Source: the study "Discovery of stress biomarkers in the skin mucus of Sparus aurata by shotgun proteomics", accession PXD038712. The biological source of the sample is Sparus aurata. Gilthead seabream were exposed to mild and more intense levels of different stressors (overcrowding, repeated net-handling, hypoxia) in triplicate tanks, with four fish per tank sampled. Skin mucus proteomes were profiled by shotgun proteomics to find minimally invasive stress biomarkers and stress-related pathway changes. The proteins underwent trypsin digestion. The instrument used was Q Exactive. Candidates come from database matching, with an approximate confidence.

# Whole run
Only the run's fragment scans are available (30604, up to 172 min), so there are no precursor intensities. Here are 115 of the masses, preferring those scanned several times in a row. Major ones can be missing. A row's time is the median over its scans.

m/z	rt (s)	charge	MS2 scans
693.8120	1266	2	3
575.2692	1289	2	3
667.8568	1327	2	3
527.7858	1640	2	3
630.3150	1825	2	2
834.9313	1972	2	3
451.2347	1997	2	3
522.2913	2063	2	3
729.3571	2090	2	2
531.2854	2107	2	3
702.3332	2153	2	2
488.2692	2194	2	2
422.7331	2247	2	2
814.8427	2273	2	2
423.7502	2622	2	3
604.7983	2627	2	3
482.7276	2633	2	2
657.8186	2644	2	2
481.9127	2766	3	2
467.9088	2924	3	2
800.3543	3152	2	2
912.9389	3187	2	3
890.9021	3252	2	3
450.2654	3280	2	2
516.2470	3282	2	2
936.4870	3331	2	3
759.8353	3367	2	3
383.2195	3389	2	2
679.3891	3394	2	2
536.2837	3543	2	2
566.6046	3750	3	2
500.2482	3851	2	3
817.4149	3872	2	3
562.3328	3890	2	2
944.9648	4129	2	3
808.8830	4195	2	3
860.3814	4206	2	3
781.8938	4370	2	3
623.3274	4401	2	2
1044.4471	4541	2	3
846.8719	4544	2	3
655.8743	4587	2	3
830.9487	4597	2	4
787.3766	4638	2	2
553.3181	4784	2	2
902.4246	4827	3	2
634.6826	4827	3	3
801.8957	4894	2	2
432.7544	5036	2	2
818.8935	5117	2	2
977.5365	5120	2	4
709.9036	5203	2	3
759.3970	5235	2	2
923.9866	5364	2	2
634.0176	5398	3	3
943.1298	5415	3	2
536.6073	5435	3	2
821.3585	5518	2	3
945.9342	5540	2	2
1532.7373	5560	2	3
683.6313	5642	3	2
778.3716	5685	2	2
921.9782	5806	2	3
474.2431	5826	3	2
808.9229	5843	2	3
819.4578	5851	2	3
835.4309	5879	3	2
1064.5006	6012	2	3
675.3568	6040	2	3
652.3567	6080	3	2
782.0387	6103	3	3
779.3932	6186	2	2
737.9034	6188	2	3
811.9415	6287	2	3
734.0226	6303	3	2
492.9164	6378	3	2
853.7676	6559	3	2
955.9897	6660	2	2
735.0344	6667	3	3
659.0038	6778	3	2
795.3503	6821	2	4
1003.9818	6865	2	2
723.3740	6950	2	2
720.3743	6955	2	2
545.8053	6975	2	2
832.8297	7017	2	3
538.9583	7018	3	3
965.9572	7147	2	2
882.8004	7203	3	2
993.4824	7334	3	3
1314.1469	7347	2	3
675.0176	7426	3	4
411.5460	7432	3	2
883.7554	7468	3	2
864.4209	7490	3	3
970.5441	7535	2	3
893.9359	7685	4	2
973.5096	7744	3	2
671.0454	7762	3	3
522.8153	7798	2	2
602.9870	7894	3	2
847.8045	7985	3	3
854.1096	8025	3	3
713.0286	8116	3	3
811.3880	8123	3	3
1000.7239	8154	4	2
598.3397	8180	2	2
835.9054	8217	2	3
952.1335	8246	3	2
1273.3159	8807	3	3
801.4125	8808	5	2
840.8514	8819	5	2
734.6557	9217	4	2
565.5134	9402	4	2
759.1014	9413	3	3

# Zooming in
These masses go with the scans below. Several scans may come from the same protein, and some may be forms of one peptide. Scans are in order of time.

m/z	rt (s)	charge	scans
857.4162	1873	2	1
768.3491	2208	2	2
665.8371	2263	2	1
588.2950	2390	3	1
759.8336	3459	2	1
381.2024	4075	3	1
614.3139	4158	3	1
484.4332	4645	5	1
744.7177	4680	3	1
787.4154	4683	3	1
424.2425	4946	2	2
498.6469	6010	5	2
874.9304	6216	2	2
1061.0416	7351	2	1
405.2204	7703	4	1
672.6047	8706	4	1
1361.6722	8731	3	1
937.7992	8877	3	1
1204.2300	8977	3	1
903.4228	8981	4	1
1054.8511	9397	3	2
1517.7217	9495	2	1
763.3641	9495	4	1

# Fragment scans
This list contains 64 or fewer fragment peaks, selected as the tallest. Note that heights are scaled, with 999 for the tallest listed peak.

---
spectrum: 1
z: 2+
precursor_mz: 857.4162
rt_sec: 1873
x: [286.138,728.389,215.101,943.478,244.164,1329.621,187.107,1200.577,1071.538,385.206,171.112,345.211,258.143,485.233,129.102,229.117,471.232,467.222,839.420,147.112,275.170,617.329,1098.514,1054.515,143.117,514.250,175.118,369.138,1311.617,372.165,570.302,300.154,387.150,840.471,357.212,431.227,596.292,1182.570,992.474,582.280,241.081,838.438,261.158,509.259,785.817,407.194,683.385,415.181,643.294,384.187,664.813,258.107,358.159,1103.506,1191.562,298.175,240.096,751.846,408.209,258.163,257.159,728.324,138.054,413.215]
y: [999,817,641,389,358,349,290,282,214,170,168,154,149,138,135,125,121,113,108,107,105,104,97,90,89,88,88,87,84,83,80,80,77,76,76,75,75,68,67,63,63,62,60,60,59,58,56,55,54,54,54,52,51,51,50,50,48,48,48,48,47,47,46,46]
Match: DVAVEEQSQPSQATPK
Estimated confidence: very high
Runners-up: none found
Source protein: Calpastatin (cast, A0A671UB59)
Annotation:
* 147.112 = y1
* 244.164 = y2
* 345.211 = y3
* 728.389 = y7
* 943.478 = y9
* 1071.538 = y10
* 1200.577 = y11
* 1329.621 = y12
* 215.101 = b2
* 286.138 = b3
* 385.206 = b4
* 514.250 = b5
* 643.294 = b6
* 129.102 = y1-H2O
* 838.438 = y8-H2O
* 839.420 = y8-NH3
* 1054.515 = y10-NH3
* 1182.570 = y11-H2O
* 1311.617 = y12-H2O
* 187.107 = a2
* 258.143 = a3
* 357.212 = a4
* 143.117 = VA-CO internal
* 171.112 = VA internal
* 229.117 = VE internal
* 240.096 = EQ-H2O internal
* 258.107 = EQ internal
* 300.154 = AVE internal
* 358.159 = VEE internal
* 369.138 = EEQ-H2O internal
* 384.187 = PSQA internal
* 387.150 = EEQ internal
* 485.233 = PSQAT internal

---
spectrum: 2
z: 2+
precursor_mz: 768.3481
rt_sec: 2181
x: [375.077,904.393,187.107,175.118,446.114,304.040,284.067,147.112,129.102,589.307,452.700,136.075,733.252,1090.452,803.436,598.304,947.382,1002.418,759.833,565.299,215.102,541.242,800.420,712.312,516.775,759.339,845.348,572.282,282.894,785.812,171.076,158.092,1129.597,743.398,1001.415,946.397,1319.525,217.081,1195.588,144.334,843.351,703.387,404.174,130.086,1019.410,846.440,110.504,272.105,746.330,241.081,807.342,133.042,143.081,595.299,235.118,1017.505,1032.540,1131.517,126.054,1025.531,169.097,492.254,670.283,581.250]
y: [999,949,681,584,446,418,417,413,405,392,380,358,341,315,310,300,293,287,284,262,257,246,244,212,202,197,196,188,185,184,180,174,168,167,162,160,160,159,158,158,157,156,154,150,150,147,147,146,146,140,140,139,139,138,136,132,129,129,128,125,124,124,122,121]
Match: C(cam)GERDDTLPPGYR
Estimated confidence: high
Runners-up: none found
Source protein: Calpastatin (cast, A0A671UB59)
Annotation:
* 175.118 = y1
* 492.254 = y4
* 589.307 = y5
* 803.436 = y7
* 595.299 = y10²⁺
* 733.252 = b6
* 947.382 = b8
* 158.092 = y1-NH3
* 572.282 = y5-NH3
* 133.042 = a1
* 759.339 = precursor-H2O²⁺
* 759.833 = precursor-NH3²⁺
* 136.075 = Imm-Y

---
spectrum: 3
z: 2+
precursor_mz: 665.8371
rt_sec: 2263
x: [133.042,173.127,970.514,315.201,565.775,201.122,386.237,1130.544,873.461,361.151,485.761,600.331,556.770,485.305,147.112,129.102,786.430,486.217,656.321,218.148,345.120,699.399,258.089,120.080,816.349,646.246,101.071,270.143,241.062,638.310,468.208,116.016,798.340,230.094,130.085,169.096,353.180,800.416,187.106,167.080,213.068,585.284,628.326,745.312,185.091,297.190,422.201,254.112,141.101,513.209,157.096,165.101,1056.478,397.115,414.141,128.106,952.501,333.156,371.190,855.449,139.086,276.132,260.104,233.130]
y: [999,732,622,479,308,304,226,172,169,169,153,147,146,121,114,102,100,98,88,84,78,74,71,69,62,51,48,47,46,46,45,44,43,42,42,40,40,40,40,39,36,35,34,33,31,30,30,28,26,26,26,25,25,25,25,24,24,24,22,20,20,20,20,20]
Match: TVC(cam)PSSVDVAPAK
Estimated confidence: very high
Runners-up: none found
Source protein: Calpastatin (cast, A0A671UB59)
Annotation:
* 147.112 = y1
* 218.148 = y2
* 315.201 = y3
* 386.237 = y4
* 485.305 = y5
* 600.331 = y6
* 699.399 = y7
* 786.430 = y8
* 873.461 = y9
* 970.514 = y10
* 485.761 = y10²⁺
* 1130.544 = y11
* 565.775 = y11²⁺
* 201.122 = b2
* 361.151 = b3
* 129.102 = y1-H2O
* 130.085 = y1-NH3
* 297.190 = y3-H2O
* 855.449 = y9-H2O
* 952.501 = y10-H2O
* 556.770 = y11-H2O²⁺
* 173.127 = a2
* 333.156 = a3
* 141.101 = AP-CO internal
* 157.096 = PS-CO internal
* 167.080 = PS-H2O internal
* 169.096 = AP internal
* 185.091 = PS internal
* 187.106 = SV internal
* 230.094 = C(cam)P-CO internal
* 258.089 = C(cam)P internal
* 260.104 = VC(cam) internal
* 345.120 = C(cam)PS internal
* 371.190 = PSSV internal
* 486.217 = PSSVD internal
* 585.284 = PSSVDV internal
* 133.042 = Imm-C(cam)

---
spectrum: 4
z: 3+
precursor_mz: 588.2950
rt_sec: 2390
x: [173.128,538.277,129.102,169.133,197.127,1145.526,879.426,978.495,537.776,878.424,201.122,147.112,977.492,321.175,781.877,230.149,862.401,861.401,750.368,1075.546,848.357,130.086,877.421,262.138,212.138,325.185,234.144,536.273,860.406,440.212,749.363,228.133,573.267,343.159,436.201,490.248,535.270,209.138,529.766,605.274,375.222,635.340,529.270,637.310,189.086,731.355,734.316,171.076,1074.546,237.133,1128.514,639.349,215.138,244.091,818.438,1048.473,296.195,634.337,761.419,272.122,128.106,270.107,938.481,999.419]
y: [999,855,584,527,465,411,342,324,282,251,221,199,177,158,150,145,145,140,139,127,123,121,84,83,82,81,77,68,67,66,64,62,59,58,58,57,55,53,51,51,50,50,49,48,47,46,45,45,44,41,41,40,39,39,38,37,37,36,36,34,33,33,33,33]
Match: SLTSTKPTVNEDDLDK
Estimated confidence: very high
Runners-up: none found
Source protein: a variant or close relative of vesicle-fusing ATPase (VPS4B, A0A671YY05)
Annotation:
* 147.112 = y1
* 262.138 = y2
* 375.222 = y3
* 605.274 = y5
* 734.316 = y6
* 848.357 = y7
* 1048.473 = y9
* 1145.526 = y10
* 573.267 = y10²⁺
* 731.355 = y13²⁺
* 781.877 = y14²⁺
* 201.122 = b2
* 490.248 = b5
* 637.310 = b12²⁺
* 129.102 = y1-H2O
* 130.086 = y1-NH3
* 173.128 = a2
* 343.159 = VNE internal
Apparently also in the isolation window: VPVQDVVDSSK, charge 2, m/z 586.81; its peaks: b2 197.127, y2 234.144, b3 296.195, y3 321.175, y4 436.201, y5 535.270, y6 634.337, y7 749.363, y8 877.421

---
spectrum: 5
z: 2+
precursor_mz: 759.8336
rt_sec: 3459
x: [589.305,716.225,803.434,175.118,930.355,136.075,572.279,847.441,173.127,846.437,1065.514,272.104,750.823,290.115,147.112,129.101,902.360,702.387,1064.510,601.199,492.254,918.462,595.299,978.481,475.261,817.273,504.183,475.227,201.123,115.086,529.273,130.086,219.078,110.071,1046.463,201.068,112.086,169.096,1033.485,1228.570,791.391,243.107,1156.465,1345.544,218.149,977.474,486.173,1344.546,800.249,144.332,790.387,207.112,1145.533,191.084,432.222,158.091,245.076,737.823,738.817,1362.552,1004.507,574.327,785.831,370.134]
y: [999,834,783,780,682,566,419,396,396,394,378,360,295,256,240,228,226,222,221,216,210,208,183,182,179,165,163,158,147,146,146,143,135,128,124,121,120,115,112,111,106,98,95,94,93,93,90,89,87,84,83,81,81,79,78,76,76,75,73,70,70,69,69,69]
Against scan 2, this peptide measures about 17.03 Da lighter. Shared peaks include that scan's y1, y4, y5, y7 and y10²⁺. Shifted by that mass: that scan's b6 to 716.225, b8 to 930.355.
Match: C(pyrocam)GERDDTLPPGYR
Estimated confidence: moderate
Runners-up: none found
Source protein: Calpastatin (cast, A0A671UB59), if the peptide is right
Annotation:
* 175.118 = y1
* 492.254 = y4
* 589.305 = y5
* 702.387 = y6
* 803.434 = y7
* 918.462 = y8
* 1033.485 = y9
* 595.299 = y10²⁺
* 486.173 = b4
* 601.199 = b5
* 716.225 = b6
* 817.273 = b7
* 930.355 = b8
* 1344.546 = b12
* 158.091 = y1-NH3
* 475.227 = y4-NH3
* 572.279 = y5-NH3
* 800.249 = b7-NH3
* 902.360 = a8
* 750.823 = precursor-H2O²⁺
* 112.086 = Imm-R-NH3
* 136.075 = Imm-Y
* 1345.544 = b12 iso1

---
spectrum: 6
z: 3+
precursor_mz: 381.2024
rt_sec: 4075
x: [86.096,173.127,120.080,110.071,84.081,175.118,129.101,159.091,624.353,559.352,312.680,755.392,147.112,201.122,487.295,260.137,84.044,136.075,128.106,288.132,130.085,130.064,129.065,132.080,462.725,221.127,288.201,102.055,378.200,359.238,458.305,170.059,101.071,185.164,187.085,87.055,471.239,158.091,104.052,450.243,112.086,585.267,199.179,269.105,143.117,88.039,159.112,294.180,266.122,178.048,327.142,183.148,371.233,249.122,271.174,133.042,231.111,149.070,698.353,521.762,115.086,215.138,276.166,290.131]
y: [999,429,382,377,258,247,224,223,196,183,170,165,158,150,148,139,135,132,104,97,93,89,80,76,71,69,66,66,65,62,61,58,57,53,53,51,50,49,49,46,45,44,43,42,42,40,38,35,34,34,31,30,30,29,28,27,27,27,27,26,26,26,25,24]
Match: VTWMHQALR
Estimated confidence: very high
Runners-up: none found
Source protein: C-terminal binding protein 1 (ctbp1, A0A671VHQ3)
Annotation:
* 175.118 = y1
* 288.201 = y2
* 359.238 = y3
* 487.295 = y4
* 624.353 = y5
* 312.680 = y5²⁺
* 755.392 = y6
* 378.200 = y6²⁺
* 471.239 = y7²⁺
* 521.762 = y8²⁺
* 201.122 = b2
* 158.091 = y1-NH3
* 271.174 = y2-NH3
* 462.725 = y7-NH3²⁺
* 173.127 = a2
* 260.137 = TW-CO internal
* 266.122 = HQ internal
* 269.105 = MH internal
* 288.132 = TW internal
* 450.243 = HQAL internal
* 84.044 = Imm-Q-NH3
* 86.096 = Imm-L/I
* 101.071 = Imm-Q
* 104.052 = Imm-M
* 110.071 = Imm-H
* 112.086 = Imm-R-NH3
* 159.091 = Imm-W

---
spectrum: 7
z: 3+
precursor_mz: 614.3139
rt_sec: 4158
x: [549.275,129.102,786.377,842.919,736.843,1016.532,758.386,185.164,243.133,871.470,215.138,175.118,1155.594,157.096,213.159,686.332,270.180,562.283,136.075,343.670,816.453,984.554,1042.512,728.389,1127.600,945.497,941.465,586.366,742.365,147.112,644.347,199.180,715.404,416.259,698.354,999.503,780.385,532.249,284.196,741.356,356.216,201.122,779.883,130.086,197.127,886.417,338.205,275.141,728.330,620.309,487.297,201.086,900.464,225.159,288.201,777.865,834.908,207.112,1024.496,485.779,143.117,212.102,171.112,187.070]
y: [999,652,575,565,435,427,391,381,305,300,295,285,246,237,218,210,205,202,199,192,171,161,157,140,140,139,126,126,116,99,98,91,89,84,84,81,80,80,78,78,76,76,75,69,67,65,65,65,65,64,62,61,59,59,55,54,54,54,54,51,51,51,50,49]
Match: GVLVGERDDTIHPNYR
Estimated confidence: very high
Runners-up: none found
Source protein: Calpastatin (cast, A0A671UB59)
Annotation:
* 175.118 = y1
* 549.275 = y4
* 275.141 = y4²⁺
* 686.332 = y5
* 343.670 = y5²⁺
* 900.464 = y7
* 736.843 = y12²⁺
* 786.377 = y13²⁺
* 842.919 = y14²⁺
* 562.283 = y14³⁺
* 157.096 = b2
* 270.180 = b3
* 941.465 = b9
* 1042.512 = b10
* 1155.594 = b11
* 532.249 = y4-NH3
* 728.330 = y12-NH3²⁺
* 777.865 = y13-NH3²⁺
* 1024.496 = b10-H2O
* 129.102 = a2
* 1127.600 = a11
* 185.164 = VL-CO internal
* 187.070 = GE internal
* 197.127 = TI-H2O internal
* 212.102 = PN internal
* 213.159 = VL internal
* 215.138 = TI internal
* 136.075 = Imm-Y

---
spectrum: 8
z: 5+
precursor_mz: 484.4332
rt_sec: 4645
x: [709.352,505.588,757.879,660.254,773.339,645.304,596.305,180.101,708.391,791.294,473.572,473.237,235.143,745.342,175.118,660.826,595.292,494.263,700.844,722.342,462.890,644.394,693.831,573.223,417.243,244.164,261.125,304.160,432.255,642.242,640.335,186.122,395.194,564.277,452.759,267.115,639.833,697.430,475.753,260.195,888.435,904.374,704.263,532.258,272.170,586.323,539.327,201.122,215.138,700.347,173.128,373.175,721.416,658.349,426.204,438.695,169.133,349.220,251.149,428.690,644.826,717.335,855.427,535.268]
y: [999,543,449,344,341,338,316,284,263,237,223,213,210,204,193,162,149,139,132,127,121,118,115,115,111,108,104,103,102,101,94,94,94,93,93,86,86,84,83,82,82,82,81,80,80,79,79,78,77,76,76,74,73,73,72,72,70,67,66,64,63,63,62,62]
Match: MGERDDSLPPEFRPTEEERK
Estimated confidence: high
Runners-up: none found
Source protein: Calpastatin (cast, A0A671UB59)
Annotation:
* 432.255 = y3
* 888.435 = y7
* 596.305 = y9²⁺
* 660.826 = y10²⁺
* 709.352 = y11²⁺
* 473.237 = y11³⁺
* 757.879 = y12²⁺
* 505.588 = y12³⁺
* 704.263 = b6
* 791.294 = b7
* 904.374 = b8
* 700.347 = y11-H2O²⁺
* 700.844 = y11-NH3²⁺
* 473.572 = y11³⁺ iso1

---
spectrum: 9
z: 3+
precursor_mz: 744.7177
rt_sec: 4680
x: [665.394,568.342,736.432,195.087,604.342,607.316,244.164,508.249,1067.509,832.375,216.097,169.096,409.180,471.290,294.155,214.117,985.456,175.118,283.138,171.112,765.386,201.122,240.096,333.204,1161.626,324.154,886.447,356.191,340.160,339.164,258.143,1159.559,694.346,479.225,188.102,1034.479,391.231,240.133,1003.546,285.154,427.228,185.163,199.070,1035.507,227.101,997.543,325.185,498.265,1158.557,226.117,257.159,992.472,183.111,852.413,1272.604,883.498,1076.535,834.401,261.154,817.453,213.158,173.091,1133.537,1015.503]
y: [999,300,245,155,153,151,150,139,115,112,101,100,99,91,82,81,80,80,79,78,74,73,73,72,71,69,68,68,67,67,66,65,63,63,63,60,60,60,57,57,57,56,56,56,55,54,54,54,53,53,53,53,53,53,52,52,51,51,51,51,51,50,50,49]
Match: GHVDVVSASSAGPANFAPPPVQK
Estimated confidence: very high
Runners-up: none found
Source protein: Calpastatin (cast, A0A671UB59)
Annotation:
* 471.290 = y4
* 568.342 = y5
* 665.394 = y6
* 333.204 = y6²⁺
* 736.432 = y7
* 883.498 = y8
* 997.543 = y9
* 195.087 = b2
* 294.155 = b3
* 409.180 = b4
* 508.249 = b5
* 607.316 = b6
* 694.346 = b7
* 765.386 = b8
* 852.413 = b9
* 1067.509 = b12
* 257.159 = y2-H2O
* 258.143 = y2-NH3
* 834.401 = b9-H2O
* 992.472 = b11-H2O
* 169.096 = PA internal
* 216.097 = SAG internal
* 226.117 = AGP internal
* 283.138 = PAN internal
* 325.185 = PVQ internal
* 340.160 = GPAN internal
* 391.231 = PPPV internal

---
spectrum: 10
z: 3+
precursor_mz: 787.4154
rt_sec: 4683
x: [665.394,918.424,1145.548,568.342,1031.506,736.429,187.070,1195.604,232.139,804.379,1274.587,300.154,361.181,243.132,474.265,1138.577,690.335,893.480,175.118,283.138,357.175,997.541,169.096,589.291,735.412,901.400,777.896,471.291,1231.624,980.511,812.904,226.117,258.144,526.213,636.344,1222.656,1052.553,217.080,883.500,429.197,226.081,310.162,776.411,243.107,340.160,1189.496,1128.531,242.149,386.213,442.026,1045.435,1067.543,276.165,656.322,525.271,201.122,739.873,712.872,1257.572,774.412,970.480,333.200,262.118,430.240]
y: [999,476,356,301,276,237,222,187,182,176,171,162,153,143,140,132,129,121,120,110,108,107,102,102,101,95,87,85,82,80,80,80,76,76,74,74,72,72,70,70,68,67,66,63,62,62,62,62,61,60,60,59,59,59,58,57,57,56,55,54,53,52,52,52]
Relative to scan 9, this peptide measures about 128.09 Da heavier. Shared peaks include scan 9's y4, y5, y6, y6²⁺, y7, y8 and y9. Moved by the same mass: that scan's b5 to 636.344 (b6 here), b6 to 735.412 (b7 here), b8 to 893.480 (b9 here), b9 to 980.511 (b10 here), b12 to 1195.604 (b13 here).
Match: KGHVDVVSASSAGPANFAPPPVQK
Estimated confidence: very high
Runners-up: none found
Source protein: Calpastatin (cast, A0A671UB59)
Annotation:
* 471.291 = y4
* 568.342 = y5
* 665.394 = y6
* 333.200 = y6²⁺
* 736.429 = y7
* 883.500 = y8
* 997.541 = y9
* 1222.656 = y12
* 636.344 = b6
* 735.412 = b7
* 893.480 = b9
* 980.511 = b10
* 1067.543 = b11
* 1138.577 = b12
* 1195.604 = b13
* 812.904 = b17²⁺
* 258.144 = y2-NH3
* 276.165 = y5-NH3²⁺
* 169.096 = b2-NH3
* 310.162 = b6-NH3²⁺
* 525.271 = b11-H2O²⁺
* 226.117 = AGP internal
* 262.118 = NF internal
* 283.138 = PAN internal
* 340.160 = GPAN internal
Apparently also in the isolation window: DALENLNNTDIEGR, charge 2, m/z 787.38; its peaks: y1 175.118, b2 187.070, y2 232.139, b3 300.154, y3 361.181, b4 429.197, y4 474.265, y5 589.291, b6 656.322, y6 690.335, y7 804.379, y8 918.424, y9 1031.506, y10 1145.548, y11 1274.587

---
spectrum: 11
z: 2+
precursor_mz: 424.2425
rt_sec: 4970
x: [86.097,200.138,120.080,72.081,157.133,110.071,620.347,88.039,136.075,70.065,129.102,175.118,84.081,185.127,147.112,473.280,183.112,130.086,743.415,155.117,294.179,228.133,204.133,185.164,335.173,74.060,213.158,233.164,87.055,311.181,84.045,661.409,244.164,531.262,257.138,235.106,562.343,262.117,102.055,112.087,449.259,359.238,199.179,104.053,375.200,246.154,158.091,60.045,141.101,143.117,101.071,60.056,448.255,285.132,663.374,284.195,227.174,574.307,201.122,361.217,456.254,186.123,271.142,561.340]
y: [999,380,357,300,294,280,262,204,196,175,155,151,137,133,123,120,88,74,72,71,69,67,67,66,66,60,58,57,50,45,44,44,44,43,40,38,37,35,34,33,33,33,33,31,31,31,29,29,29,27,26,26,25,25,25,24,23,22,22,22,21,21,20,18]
Match: NLFNLAR
Estimated confidence: very high
Runners-up: none found
Source protein: a variant or close relative of vesicle-fusing ATPase (VPS4B, A0A671YY05)
Annotation:
* 175.118 = y1
* 246.154 = y2
* 359.238 = y3
* 473.280 = y4
* 620.347 = y5
* 228.133 = b2
* 375.200 = b3
* 158.091 = y1-NH3
* 456.254 = y4-NH3
* 87.055 = a1
* 200.138 = a2
* 262.117 = FN internal
* 86.097 = Imm-L/I
* 112.087 = Imm-R-NH3
* 120.080 = Imm-F
Apparently also in the isolation window: ALVLIMGK, charge 2, m/z 422.77; its peaks: y1 147.112, b2 185.127, y2 204.133, b3 284.195, y3 335.173, y4 448.255, y5 561.340

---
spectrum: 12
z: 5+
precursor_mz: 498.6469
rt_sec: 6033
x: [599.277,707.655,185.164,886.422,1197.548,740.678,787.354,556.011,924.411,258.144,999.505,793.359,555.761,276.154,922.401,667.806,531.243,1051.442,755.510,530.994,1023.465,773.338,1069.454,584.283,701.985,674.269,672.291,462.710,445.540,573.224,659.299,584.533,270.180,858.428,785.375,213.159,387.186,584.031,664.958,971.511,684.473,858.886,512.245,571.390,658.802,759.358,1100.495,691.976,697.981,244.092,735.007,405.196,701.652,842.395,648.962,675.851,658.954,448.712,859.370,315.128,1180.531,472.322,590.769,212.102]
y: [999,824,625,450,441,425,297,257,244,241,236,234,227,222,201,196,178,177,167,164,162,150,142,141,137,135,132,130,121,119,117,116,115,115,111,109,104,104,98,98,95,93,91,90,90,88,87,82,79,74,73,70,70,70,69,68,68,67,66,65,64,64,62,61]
Compared with scan 7, this peptide measures about 648.28 Da heavier. Shared peaks include that scan's b3. Shifted by that mass, divided by the ion's charge: scan 7's y4 to 1197.548 (y9 here), y4²⁺ to 599.277 (y9²⁺ here), y5²⁺ to 667.806 (y10²⁺ here).
Match: GVLVGERDDTIHPNYRFDEEK
Estimated confidence: high
Runners-up: none found
Source protein: Calpastatin (cast, A0A671UB59)
Annotation:
* 276.154 = y2
* 405.196 = y3
* 1100.495 = y8
* 1197.548 = y9
* 599.277 = y9²⁺
* 667.806 = y10²⁺
* 445.540 = y10³⁺
* 707.655 = y17³⁺
* 740.678 = y18³⁺
* 270.180 = b3
* 258.144 = y2-H2O
* 387.186 = y3-H2O
* 1180.531 = y9-NH3
* 590.769 = y9-NH3²⁺
* 658.802 = y10-H2O²⁺
* 659.299 = y10-NH3²⁺
* 1023.465 = y16-H2O²⁺
* 793.359 = PNYRFD internal

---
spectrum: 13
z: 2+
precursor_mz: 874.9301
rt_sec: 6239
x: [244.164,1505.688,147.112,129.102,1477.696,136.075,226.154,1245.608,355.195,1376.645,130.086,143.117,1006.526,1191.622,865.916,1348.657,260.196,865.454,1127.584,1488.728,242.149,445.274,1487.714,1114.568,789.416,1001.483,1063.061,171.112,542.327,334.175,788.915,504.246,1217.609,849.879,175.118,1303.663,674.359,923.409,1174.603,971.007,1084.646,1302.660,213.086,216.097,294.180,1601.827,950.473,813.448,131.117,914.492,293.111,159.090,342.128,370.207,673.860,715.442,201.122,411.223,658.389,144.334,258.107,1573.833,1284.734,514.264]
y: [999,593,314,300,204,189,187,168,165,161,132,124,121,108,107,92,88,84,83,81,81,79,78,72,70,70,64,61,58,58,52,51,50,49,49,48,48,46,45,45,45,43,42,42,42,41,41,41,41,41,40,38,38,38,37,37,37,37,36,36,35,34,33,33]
Match: EASDLLRSELMMEPK
Estimated confidence: very high
Runners-up: none found
Source protein: EF-hand domain-containing protein (A0A671W847)
Annotation:
* 147.112 = y1
* 244.164 = y2
* 504.246 = y4
* 673.860 = y11²⁺
* 1001.483 = b9
* 1114.568 = b10
* 1245.608 = b11
* 1376.645 = b12
* 1505.688 = b13
* 129.102 = y1-H2O
* 130.086 = y1-NH3
* 226.154 = y2-H2O
* 355.195 = y3-H2O
* 1217.609 = a11
* 1348.657 = a12
* 1477.696 = a13
* 865.916 = precursor-H2O²⁺
* 674.359 = y11²⁺ iso1

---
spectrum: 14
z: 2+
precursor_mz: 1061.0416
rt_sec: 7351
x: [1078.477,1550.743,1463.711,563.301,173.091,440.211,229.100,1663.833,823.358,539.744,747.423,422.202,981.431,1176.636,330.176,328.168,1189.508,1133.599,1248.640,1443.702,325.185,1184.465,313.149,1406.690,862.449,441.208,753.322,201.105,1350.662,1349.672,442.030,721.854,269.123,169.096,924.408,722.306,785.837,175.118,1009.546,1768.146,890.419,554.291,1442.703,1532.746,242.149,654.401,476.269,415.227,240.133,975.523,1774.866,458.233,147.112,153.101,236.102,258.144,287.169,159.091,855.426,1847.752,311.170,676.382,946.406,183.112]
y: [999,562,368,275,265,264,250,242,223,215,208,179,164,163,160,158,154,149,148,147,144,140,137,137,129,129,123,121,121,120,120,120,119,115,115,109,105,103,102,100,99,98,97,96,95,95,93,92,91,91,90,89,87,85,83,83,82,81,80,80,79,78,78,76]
Match: TARQ(deam)LSGGTDSALDALSDTLK
Estimated confidence: high
Runners-up: none found
Source protein: Calpastatin (cast, A0A671UB59)
Annotation:
* 147.112 = y1
* 476.269 = y4
* 563.301 = y5
* 676.382 = y6
* 747.423 = y7
* 862.449 = y8
* 975.523 = y9
* 1133.599 = y11
* 1349.672 = y13
* 1406.690 = y14
* 1463.711 = y15
* 1550.743 = y16
* 1663.833 = y17
* 173.091 = b2
* 458.233 = b4
* 1532.746 = y16-H2O
* 1774.866 = y18-H2O
* 441.208 = b4-NH3
* 554.291 = b5-NH3
* 855.426 = b9-H2O
* 240.133 = LSG-H2O internal
* 258.144 = LSG internal

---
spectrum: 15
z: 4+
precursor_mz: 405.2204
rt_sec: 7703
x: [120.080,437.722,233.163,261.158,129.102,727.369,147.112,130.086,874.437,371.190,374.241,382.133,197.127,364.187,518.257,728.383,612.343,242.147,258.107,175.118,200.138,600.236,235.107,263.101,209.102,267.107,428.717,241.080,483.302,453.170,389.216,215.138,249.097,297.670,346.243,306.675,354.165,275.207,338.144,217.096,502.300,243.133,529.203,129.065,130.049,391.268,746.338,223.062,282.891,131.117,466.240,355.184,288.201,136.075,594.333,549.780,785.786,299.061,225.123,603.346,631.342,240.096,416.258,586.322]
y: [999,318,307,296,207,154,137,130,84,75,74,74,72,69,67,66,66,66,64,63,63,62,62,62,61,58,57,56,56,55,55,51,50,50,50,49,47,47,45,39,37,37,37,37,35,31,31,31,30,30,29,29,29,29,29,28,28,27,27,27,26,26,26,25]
Match: IFLQEIFDEHAKK
Estimated confidence: very high
Runners-up: none found
Source protein: EF-hand domain-containing protein (A0A671W847)
Annotation:
* 147.112 = y1
* 275.207 = y2
* 346.243 = y3
* 483.302 = y4
* 612.343 = y5
* 306.675 = y5²⁺
* 727.369 = y6
* 364.187 = y6²⁺
* 874.437 = y7
* 437.722 = y7²⁺
* 261.158 = b2
* 374.241 = b3
* 502.300 = b4
* 631.342 = b5
* 129.102 = y1-H2O
* 130.086 = y1-NH3
* 594.333 = y5-H2O
* 297.670 = y5-H2O²⁺
* 355.184 = y6-H2O²⁺
* 428.717 = y7-H2O²⁺
* 549.780 = y9-H2O²⁺
* 233.163 = a2
* 603.346 = a5
* 200.138 = AK internal
* 209.102 = HA internal
* 215.138 = EI-CO internal
* 225.123 = EI-H2O internal
* 235.107 = FD-CO internal
* 240.096 = QE-H2O internal
* 242.147 = LQ internal
* 243.133 = EI internal
* 249.097 = EH-H2O internal
* 258.107 = QE internal
* 263.101 = FD internal
* 267.107 = EH internal
* 338.144 = EHA internal
* 371.190 = LQE internal
* 382.133 = DEH internal
* 389.216 = FLQ internal
* 453.170 = DEHA internal
* 466.240 = EHAK internal
* 518.257 = FLQE internal
* 529.203 = FDEH internal
* 120.080 = Imm-F

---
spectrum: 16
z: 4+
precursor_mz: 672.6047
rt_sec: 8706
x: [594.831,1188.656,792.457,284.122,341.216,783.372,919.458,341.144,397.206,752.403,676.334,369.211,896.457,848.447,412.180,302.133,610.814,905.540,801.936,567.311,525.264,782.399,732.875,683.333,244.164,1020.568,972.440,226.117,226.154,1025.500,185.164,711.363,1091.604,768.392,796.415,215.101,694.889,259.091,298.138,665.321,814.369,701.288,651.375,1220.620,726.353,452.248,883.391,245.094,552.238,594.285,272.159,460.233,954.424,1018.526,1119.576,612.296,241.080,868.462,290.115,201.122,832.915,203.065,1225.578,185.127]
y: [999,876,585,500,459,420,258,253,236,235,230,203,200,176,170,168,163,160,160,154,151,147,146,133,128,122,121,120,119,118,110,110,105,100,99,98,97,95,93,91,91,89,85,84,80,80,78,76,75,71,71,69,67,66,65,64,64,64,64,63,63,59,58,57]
Match: SAMPQDALSALVDSLPADIPKPEPPK
Estimated confidence: very high
Runners-up: none found
Source protein: Calpastatin (cast, A0A671UB59)
Annotation:
* 244.164 = y2
* 341.216 = y3
* 567.311 = y5
* 792.457 = y7
* 905.540 = y8
* 1020.568 = y9
* 1091.604 = y10
* 1188.656 = y11
* 594.831 = y11²⁺
* 651.375 = y12²⁺
* 694.889 = y13²⁺
* 752.403 = y14²⁺
* 801.936 = y15²⁺
* 290.115 = b3
* 701.288 = b7
* 814.369 = b8
* 972.440 = b10
* 226.154 = y2-H2O
* 452.248 = y4-H2O
* 883.391 = b9-H2O
* 954.424 = b10-H2O
* 185.127 = AL internal
* 201.122 = LS internal
* 203.065 = DS internal
* 215.101 = VD internal
* 226.117 = PQ internal
* 272.159 = ALS internal
* 284.122 = PAD internal
* 302.133 = VDS internal
* 341.144 = PQD internal
* 369.211 = SLPA internal
* 397.206 = LPAD internal
* 412.180 = PQDA internal
* 525.264 = PQDAL internal
* 612.296 = PQDALS internal
Apparently also in the isolation window: VIHDNFGIEEALMTTVHAYTATQK, charge 4, m/z 673.09; its peaks: y6 711.363, b6 726.353, y7 782.399, b7 783.372, b8 896.457, y8 919.458, y9 1018.526, b9 1025.500, y10 1119.576, y11 1220.620, b11 1225.578

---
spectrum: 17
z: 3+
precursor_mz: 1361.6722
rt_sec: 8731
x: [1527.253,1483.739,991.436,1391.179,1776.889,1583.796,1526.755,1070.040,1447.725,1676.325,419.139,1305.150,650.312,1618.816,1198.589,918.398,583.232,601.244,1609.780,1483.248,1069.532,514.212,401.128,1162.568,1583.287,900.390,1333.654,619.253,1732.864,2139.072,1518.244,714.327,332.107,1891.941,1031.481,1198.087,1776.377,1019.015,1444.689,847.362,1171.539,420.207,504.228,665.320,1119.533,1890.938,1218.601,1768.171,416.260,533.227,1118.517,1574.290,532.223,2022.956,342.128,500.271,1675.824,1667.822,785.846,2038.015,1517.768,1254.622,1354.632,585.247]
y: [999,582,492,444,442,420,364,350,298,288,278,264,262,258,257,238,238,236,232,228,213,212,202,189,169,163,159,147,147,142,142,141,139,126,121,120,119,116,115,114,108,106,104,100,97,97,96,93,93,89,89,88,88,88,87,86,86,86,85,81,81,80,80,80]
Match: TDDSLSLDALSALGDTLAADTPRPELPEVKPEDMVSEGK
Estimated confidence: very high
Runners-up: none found
Source protein: Calpastatin (cast, A0A671UB59)
Annotation:
* 420.207 = y4
* 650.312 = y6
* 991.436 = y9
* 1119.533 = y10
* 1218.601 = y11
* 1444.689 = y13
* 1019.015 = y18²⁺
* 1069.532 = y19²⁺
* 1162.568 = y21²⁺
* 1198.087 = y22²⁺
* 1254.622 = y23²⁺
* 1305.150 = y24²⁺
* 1391.179 = y26²⁺
* 1447.725 = y27²⁺
* 1483.248 = y28²⁺
* 1526.755 = y29²⁺
* 1583.287 = y30²⁺
* 1618.816 = y31²⁺
* 1676.325 = y32²⁺
* 1732.864 = y33²⁺
* 1776.377 = y34²⁺
* 332.107 = b3
* 419.139 = b4
* 532.223 = b5
* 619.253 = b6
* 847.362 = b8
* 918.398 = b9
* 1031.481 = b10
* 1118.517 = b11
* 665.320 = y12-H2O²⁺
* 1518.244 = y29-NH3²⁺
* 1574.290 = y30-H2O²⁺
* 1667.822 = y32-NH3²⁺
* 401.128 = b4-H2O
* 514.212 = b5-H2O
* 601.244 = b6-H2O
* 714.327 = b7-H2O
* 900.390 = b9-H2O
* 1171.539 = b12-H2O
* 504.228 = a5
* 342.128 = PED internal
* 1070.040 = y19²⁺ iso1
* 1198.589 = y22²⁺ iso1
* 1483.739 = y28²⁺ iso1
* 1527.253 = y29²⁺ iso1
* 1583.796 = y30²⁺ iso1
* 1776.889 = y34²⁺ iso1

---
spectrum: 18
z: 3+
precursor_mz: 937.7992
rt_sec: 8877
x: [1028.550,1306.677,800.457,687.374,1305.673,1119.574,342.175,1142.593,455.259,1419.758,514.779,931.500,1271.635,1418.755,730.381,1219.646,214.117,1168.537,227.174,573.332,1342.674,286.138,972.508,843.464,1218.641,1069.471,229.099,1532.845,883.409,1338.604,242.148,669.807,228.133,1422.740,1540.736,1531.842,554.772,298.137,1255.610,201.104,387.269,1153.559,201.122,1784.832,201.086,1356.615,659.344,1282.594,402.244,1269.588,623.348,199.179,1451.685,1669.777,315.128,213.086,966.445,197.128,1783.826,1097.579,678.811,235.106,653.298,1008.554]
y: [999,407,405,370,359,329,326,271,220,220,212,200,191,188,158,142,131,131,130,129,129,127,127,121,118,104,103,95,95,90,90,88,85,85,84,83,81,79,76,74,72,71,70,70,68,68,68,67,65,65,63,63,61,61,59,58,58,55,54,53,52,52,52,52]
Match: LGDPAEFAHMVTSLAENPMINGEVIR
Estimated confidence: very high
Runners-up: none found
Source protein: 3-hydroxyacyl-CoA dehydrogenase type-2 (HSD17B10, A0A671VGZ6)
Annotation:
* 387.269 = y3
* 573.332 = y5
* 687.374 = y6
* 800.457 = y7
* 931.500 = y8
* 1028.550 = y9
* 514.779 = y9²⁺
* 1142.593 = y10
* 1271.635 = y11
* 1342.674 = y12
* 286.138 = b3
* 1069.471 = b10
* 1168.537 = b11
* 1269.588 = b12
* 1356.615 = b13
* 678.811 = b13²⁺
* 1540.736 = b15
* 1669.777 = b16
* 1783.826 = b17
* 1338.604 = b13-H2O
* 669.807 = b13-H2O²⁺
* 1451.685 = b14-H2O
* 883.409 = b17-H2O²⁺
* 201.086 = AE internal
* 201.104 = PM-CO internal
* 201.122 = VT internal
* 213.086 = DP internal
* 228.133 = IN internal
* 229.099 = PM internal
* 298.137 = PAE internal
* 315.128 = AEN internal
* 653.298 = PAEFAH internal
* 1784.832 = b17 iso1

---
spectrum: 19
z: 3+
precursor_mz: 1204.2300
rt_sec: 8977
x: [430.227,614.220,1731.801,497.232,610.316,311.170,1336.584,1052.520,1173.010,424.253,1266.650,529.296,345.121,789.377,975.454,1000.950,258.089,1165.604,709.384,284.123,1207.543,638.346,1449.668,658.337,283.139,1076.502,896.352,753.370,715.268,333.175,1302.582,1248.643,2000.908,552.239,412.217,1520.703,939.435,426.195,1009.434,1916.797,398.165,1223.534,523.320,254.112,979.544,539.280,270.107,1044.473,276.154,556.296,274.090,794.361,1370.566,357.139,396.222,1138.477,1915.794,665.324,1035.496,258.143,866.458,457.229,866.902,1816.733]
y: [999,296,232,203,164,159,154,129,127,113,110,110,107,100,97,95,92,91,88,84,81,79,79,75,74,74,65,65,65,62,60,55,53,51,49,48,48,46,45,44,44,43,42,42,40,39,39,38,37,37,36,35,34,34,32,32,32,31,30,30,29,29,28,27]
Match: ADPNVIVDDLLTPC(cam)SPGDPNAIEMTWMEVPGEK
Estimated confidence: very high
Runners-up: none found
Source protein: vesicle-fusing ATPase (VPS4B, A0A671YY05)
Annotation:
* 276.154 = y2
* 333.175 = y3
* 430.227 = y4
* 529.296 = y5
* 658.337 = y6
* 789.377 = y7
* 975.454 = y8
* 1076.502 = y9
* 1207.543 = y10
* 1336.584 = y11
* 1449.668 = y12
* 1520.703 = y13
* 1731.801 = y15
* 2000.908 = y18
* 1000.950 = y18²⁺
* 1044.473 = y19²⁺
* 1173.010 = y21²⁺
* 1223.534 = y22²⁺
* 284.123 = b3
* 398.165 = b4
* 497.232 = b5
* 610.316 = b6
* 709.384 = b7
* 939.435 = b9
* 1052.520 = b10
* 1165.604 = b11
* 1266.650 = b12
* 258.143 = y2-H2O
* 412.217 = y4-H2O
* 1035.496 = b10-NH3
* 1248.643 = b12-H2O
* 258.089 = PC(cam) internal
* 270.107 = PGD internal
* 283.139 = PNA internal
* 311.170 = PNV internal
* 345.121 = PC(cam)S internal
* 357.139 = SPGD internal
* 396.222 = PNAI internal
* 424.253 = PNVI internal
* 426.195 = DPNV internal
* 457.229 = DDLL internal
* 523.320 = PNVIV internal
* 552.239 = PGDPNA internal
* 614.220 = PC(cam)SPGD internal
* 638.346 = PNVIVD internal

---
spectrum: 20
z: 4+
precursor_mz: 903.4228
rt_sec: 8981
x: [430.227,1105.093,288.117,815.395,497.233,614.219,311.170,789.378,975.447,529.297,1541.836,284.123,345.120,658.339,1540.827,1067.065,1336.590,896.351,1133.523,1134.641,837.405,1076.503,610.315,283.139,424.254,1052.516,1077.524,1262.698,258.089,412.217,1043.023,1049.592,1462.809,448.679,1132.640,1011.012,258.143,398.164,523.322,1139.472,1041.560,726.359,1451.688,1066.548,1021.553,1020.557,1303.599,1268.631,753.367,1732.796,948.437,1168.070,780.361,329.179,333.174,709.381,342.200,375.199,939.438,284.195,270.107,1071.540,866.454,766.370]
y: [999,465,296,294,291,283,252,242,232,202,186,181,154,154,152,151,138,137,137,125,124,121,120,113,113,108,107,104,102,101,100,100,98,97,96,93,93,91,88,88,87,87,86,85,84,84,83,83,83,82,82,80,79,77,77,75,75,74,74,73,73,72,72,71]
The same neutral mass as scan 19, at another charge and at about the same time. Shared peaks include that scan's y3, y4, y5, y6, y7, y8, y9 and y11.
Match: ADPNVIVDDLLTPC(cam)SPGDPNAIEMTWMEVPGEK
Estimated confidence: high
Runners-up: none found
Source protein: vesicle-fusing ATPase (VPS4B, A0A671YY05)
Annotation:
* 333.174 = y3
* 430.227 = y4
* 529.297 = y5
* 658.339 = y6
* 789.378 = y7
* 975.447 = y8
* 1076.503 = y9
* 1336.590 = y11
* 284.123 = b3
* 398.164 = b4
* 497.233 = b5
* 610.315 = b6
* 709.381 = b7
* 939.438 = b9
* 1052.516 = b10
* 258.143 = y2-H2O
* 412.217 = y4-H2O
* 270.107 = PGD internal
* 283.139 = PNA internal
* 311.170 = PNV internal
* 342.200 = DLL internal
* 345.120 = PC(cam)S internal
* 424.254 = PNVI internal
* 523.322 = PNVIV internal
* 614.219 = PC(cam)SPGD internal

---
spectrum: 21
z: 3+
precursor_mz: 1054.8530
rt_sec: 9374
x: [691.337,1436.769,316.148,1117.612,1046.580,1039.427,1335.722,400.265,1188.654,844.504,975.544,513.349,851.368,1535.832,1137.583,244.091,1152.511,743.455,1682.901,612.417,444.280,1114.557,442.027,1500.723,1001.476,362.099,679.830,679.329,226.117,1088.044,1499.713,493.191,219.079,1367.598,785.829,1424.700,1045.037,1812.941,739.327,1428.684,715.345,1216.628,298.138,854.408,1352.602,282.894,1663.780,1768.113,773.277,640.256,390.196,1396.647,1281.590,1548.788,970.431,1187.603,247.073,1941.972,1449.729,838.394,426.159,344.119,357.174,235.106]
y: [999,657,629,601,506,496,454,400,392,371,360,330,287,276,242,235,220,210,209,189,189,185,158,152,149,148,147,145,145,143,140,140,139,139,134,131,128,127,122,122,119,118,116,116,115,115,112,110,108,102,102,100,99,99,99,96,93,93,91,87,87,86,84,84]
Match: SLDMDGNGVVSFEEFVTFAAAMTMVLPRK
Estimated confidence: very high
Runners-up: none found
Source protein: EF-hand domain-containing protein (A0A671W847)
Annotation:
* 400.265 = y3
* 513.349 = y4
* 612.417 = y5
* 743.455 = y6
* 844.504 = y7
* 975.544 = y8
* 1046.580 = y9
* 1117.612 = y10
* 1188.654 = y11
* 1335.722 = y12
* 1436.769 = y13
* 1535.832 = y14
* 1682.901 = y15
* 1088.044 = y19²⁺
* 1137.583 = y20²⁺
* 316.148 = b3
* 298.138 = b3-H2O
* 773.277 = b8-NH3
* 970.431 = b10-H2O
* 1499.713 = b28-H2O²⁺
* 219.079 = DM-CO internal
* 235.106 = SF internal
* 247.073 = DM internal
* 344.119 = DGNG internal
* 362.099 = DMD internal
* 493.191 = SFEE internal

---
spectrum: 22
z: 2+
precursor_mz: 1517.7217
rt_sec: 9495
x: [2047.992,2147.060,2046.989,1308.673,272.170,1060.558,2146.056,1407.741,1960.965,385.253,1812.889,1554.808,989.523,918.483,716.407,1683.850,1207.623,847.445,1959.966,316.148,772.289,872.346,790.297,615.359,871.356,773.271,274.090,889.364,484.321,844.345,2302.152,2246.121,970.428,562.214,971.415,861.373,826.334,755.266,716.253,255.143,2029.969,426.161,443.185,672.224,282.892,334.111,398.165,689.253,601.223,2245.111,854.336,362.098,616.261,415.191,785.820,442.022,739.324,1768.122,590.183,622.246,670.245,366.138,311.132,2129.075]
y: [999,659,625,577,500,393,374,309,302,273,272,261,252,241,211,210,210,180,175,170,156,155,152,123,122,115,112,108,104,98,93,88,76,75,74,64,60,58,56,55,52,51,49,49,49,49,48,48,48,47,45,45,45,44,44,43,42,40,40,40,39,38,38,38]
Compared with scan 21, the neutral mass is about 128.11 Da lighter. The peaks in common include scan 21's b3. Moved by the same mass: scan 21's y5 to 484.321 (y4 here), y6 to 615.359 (y5 here), y7 to 716.407 (y6 here), y8 to 847.445 (y7 here), y9 to 918.483 (y8 here).
Match: SLDMDGNGVVSFEEFVTFAAAMTMVLPR
Estimated confidence: very high
Runners-up: none found
Source protein: EF-hand domain-containing protein (A0A671W847)
Annotation:
* 272.170 = y2
* 385.253 = y3
* 484.321 = y4
* 615.359 = y5
* 716.407 = y6
* 847.445 = y7
* 918.483 = y8
* 989.523 = y9
* 1060.558 = y10
* 1207.623 = y11
* 1308.673 = y12
* 1407.741 = y13
* 1554.808 = y14
* 1683.850 = y15
* 1812.889 = y16
* 1959.966 = y17
* 2046.989 = y18
* 2146.056 = y19
* 2245.111 = y20
* 2302.152 = y21
* 316.148 = b3
* 562.214 = b5
* 790.297 = b8
* 889.364 = b9
* 255.143 = y2-NH3
* 2029.969 = y18-NH3
* 601.223 = b6-H2O
* 716.253 = b7-NH3
* 772.289 = b8-H2O
* 773.271 = b8-NH3
* 871.356 = b9-H2O
* 872.346 = b9-NH3
* 970.428 = b10-H2O
* 971.415 = b10-NH3
* 861.373 = a9
* 362.098 = DMD internal
* 1960.965 = y17 iso1
* 2047.992 = y18 iso1
* 2147.060 = y19 iso1
* 2246.121 = y20 iso1

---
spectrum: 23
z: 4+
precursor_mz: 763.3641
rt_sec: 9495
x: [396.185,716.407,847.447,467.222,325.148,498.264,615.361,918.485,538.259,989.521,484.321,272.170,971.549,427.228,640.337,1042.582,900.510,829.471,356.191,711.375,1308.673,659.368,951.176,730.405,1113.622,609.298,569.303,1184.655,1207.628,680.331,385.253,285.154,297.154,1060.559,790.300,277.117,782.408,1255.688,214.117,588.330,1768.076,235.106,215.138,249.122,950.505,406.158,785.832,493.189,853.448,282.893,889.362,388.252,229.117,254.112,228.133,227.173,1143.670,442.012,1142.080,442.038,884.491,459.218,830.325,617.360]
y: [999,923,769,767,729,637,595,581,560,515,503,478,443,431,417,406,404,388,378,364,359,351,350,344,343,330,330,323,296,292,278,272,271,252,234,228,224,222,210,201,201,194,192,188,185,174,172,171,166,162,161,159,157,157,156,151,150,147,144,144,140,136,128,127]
Compared with scan 22, this peptide measures about 16.00 Da heavier. Shared peaks include that scan's y5, y6, y7, y8, y9, y10, y11 and y12.
Match: SLDM(ox)DGNGVVSFEEFVTFAAAMTMVLPR
Estimated confidence: high
Runners-up: none found
Source protein: EF-hand domain-containing protein (A0A671W847)
Annotation:
* 272.170 = y2
* 385.253 = y3
* 484.321 = y4
* 615.361 = y5
* 716.407 = y6
* 847.447 = y7
* 918.485 = y8
* 989.521 = y9
* 1060.559 = y10
* 1207.628 = y11
* 1308.673 = y12
* 214.117 = AAA internal
* 406.158 = FEE internal
* 493.189 = SFEE internal

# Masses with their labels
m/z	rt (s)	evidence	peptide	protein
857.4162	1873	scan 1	DVAVEEQSQPSQATPK	cast
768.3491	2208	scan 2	C(cam)GERDDTLPPGYR	cast
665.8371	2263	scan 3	TVC(cam)PSSVDVAPAK	cast
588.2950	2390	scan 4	SLTSTKPTVNEDDLDK	a variant or close relative of VPS4B
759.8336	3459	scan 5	C(pyrocam)GERDDTLPPGYR (uncertain)	cast, if the peptide is right
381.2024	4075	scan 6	VTWMHQALR	ctbp1
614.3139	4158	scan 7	GVLVGERDDTIHPNYR	cast
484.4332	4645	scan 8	MGERDDSLPPEFRPTEEERK	cast
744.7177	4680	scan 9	GHVDVVSASSAGPANFAPPPVQK	cast
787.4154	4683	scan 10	KGHVDVVSASSAGPANFAPPPVQK	cast
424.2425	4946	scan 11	NLFNLAR	a variant or close relative of VPS4B
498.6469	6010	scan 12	GVLVGERDDTIHPNYRFDEEK	cast
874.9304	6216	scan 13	EASDLLRSELMMEPK	EF-hand domain-containing protein (A0A671W847)
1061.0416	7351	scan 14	TARQ(deam)LSGGTDSALDALSDTLK	cast
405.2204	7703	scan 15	IFLQEIFDEHAKK	EF-hand domain-containing protein (A0A671W847)
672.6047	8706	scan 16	SAMPQDALSALVDSLPADIPKPEPPK	cast
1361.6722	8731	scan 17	TDDSLSLDALSALGDTLAADTPRPELPEVKPEDMVSEGK	cast
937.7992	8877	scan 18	LGDPAEFAHMVTSLAENPMINGEVIR	HSD17B10
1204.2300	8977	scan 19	ADPNVIVDDLLTPC(cam)SPGDPNAIEMTWMEVPGEK	VPS4B
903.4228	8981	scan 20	ADPNVIVDDLLTPC(cam)SPGDPNAIEMTWMEVPGEK	VPS4B
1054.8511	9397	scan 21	SLDMDGNGVVSFEEFVTFAAAMTMVLPRK	EF-hand domain-containing protein (A0A671W847)
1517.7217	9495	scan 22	SLDMDGNGVVSFEEFVTFAAAMTMVLPR	EF-hand domain-containing protein (A0A671W847)
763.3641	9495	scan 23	SLDM(ox)DGNGVVSFEEFVTFAAAMTMVLPR	EF-hand domain-containing protein (A0A671W847)

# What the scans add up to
- Scans 1, 2, 3, 7, 8, 9, 10, 12, 14, 16 and 17: 11 peptides of Calpastatin (cast, A0A671UB59). These scans cover residues 19-34, 261-273, 321-344, 380-405, 422-442, 707-719, 722-760, 866-886 and 916-935 of its 1064 residues. Scan 5 may belong here too.
- Scans 4, 11, 19 and 20: 3 peptides of vesicle-fusing ATPase (VPS4B, A0A671YY05) or of its close relatives.
- Scans 13, 15, 21, 22 and 23: 4 peptides of EF-hand domain-containing protein (A0A671W847). These scans cover residues 9-21, 32-46 and 56-84 of its 88 residues.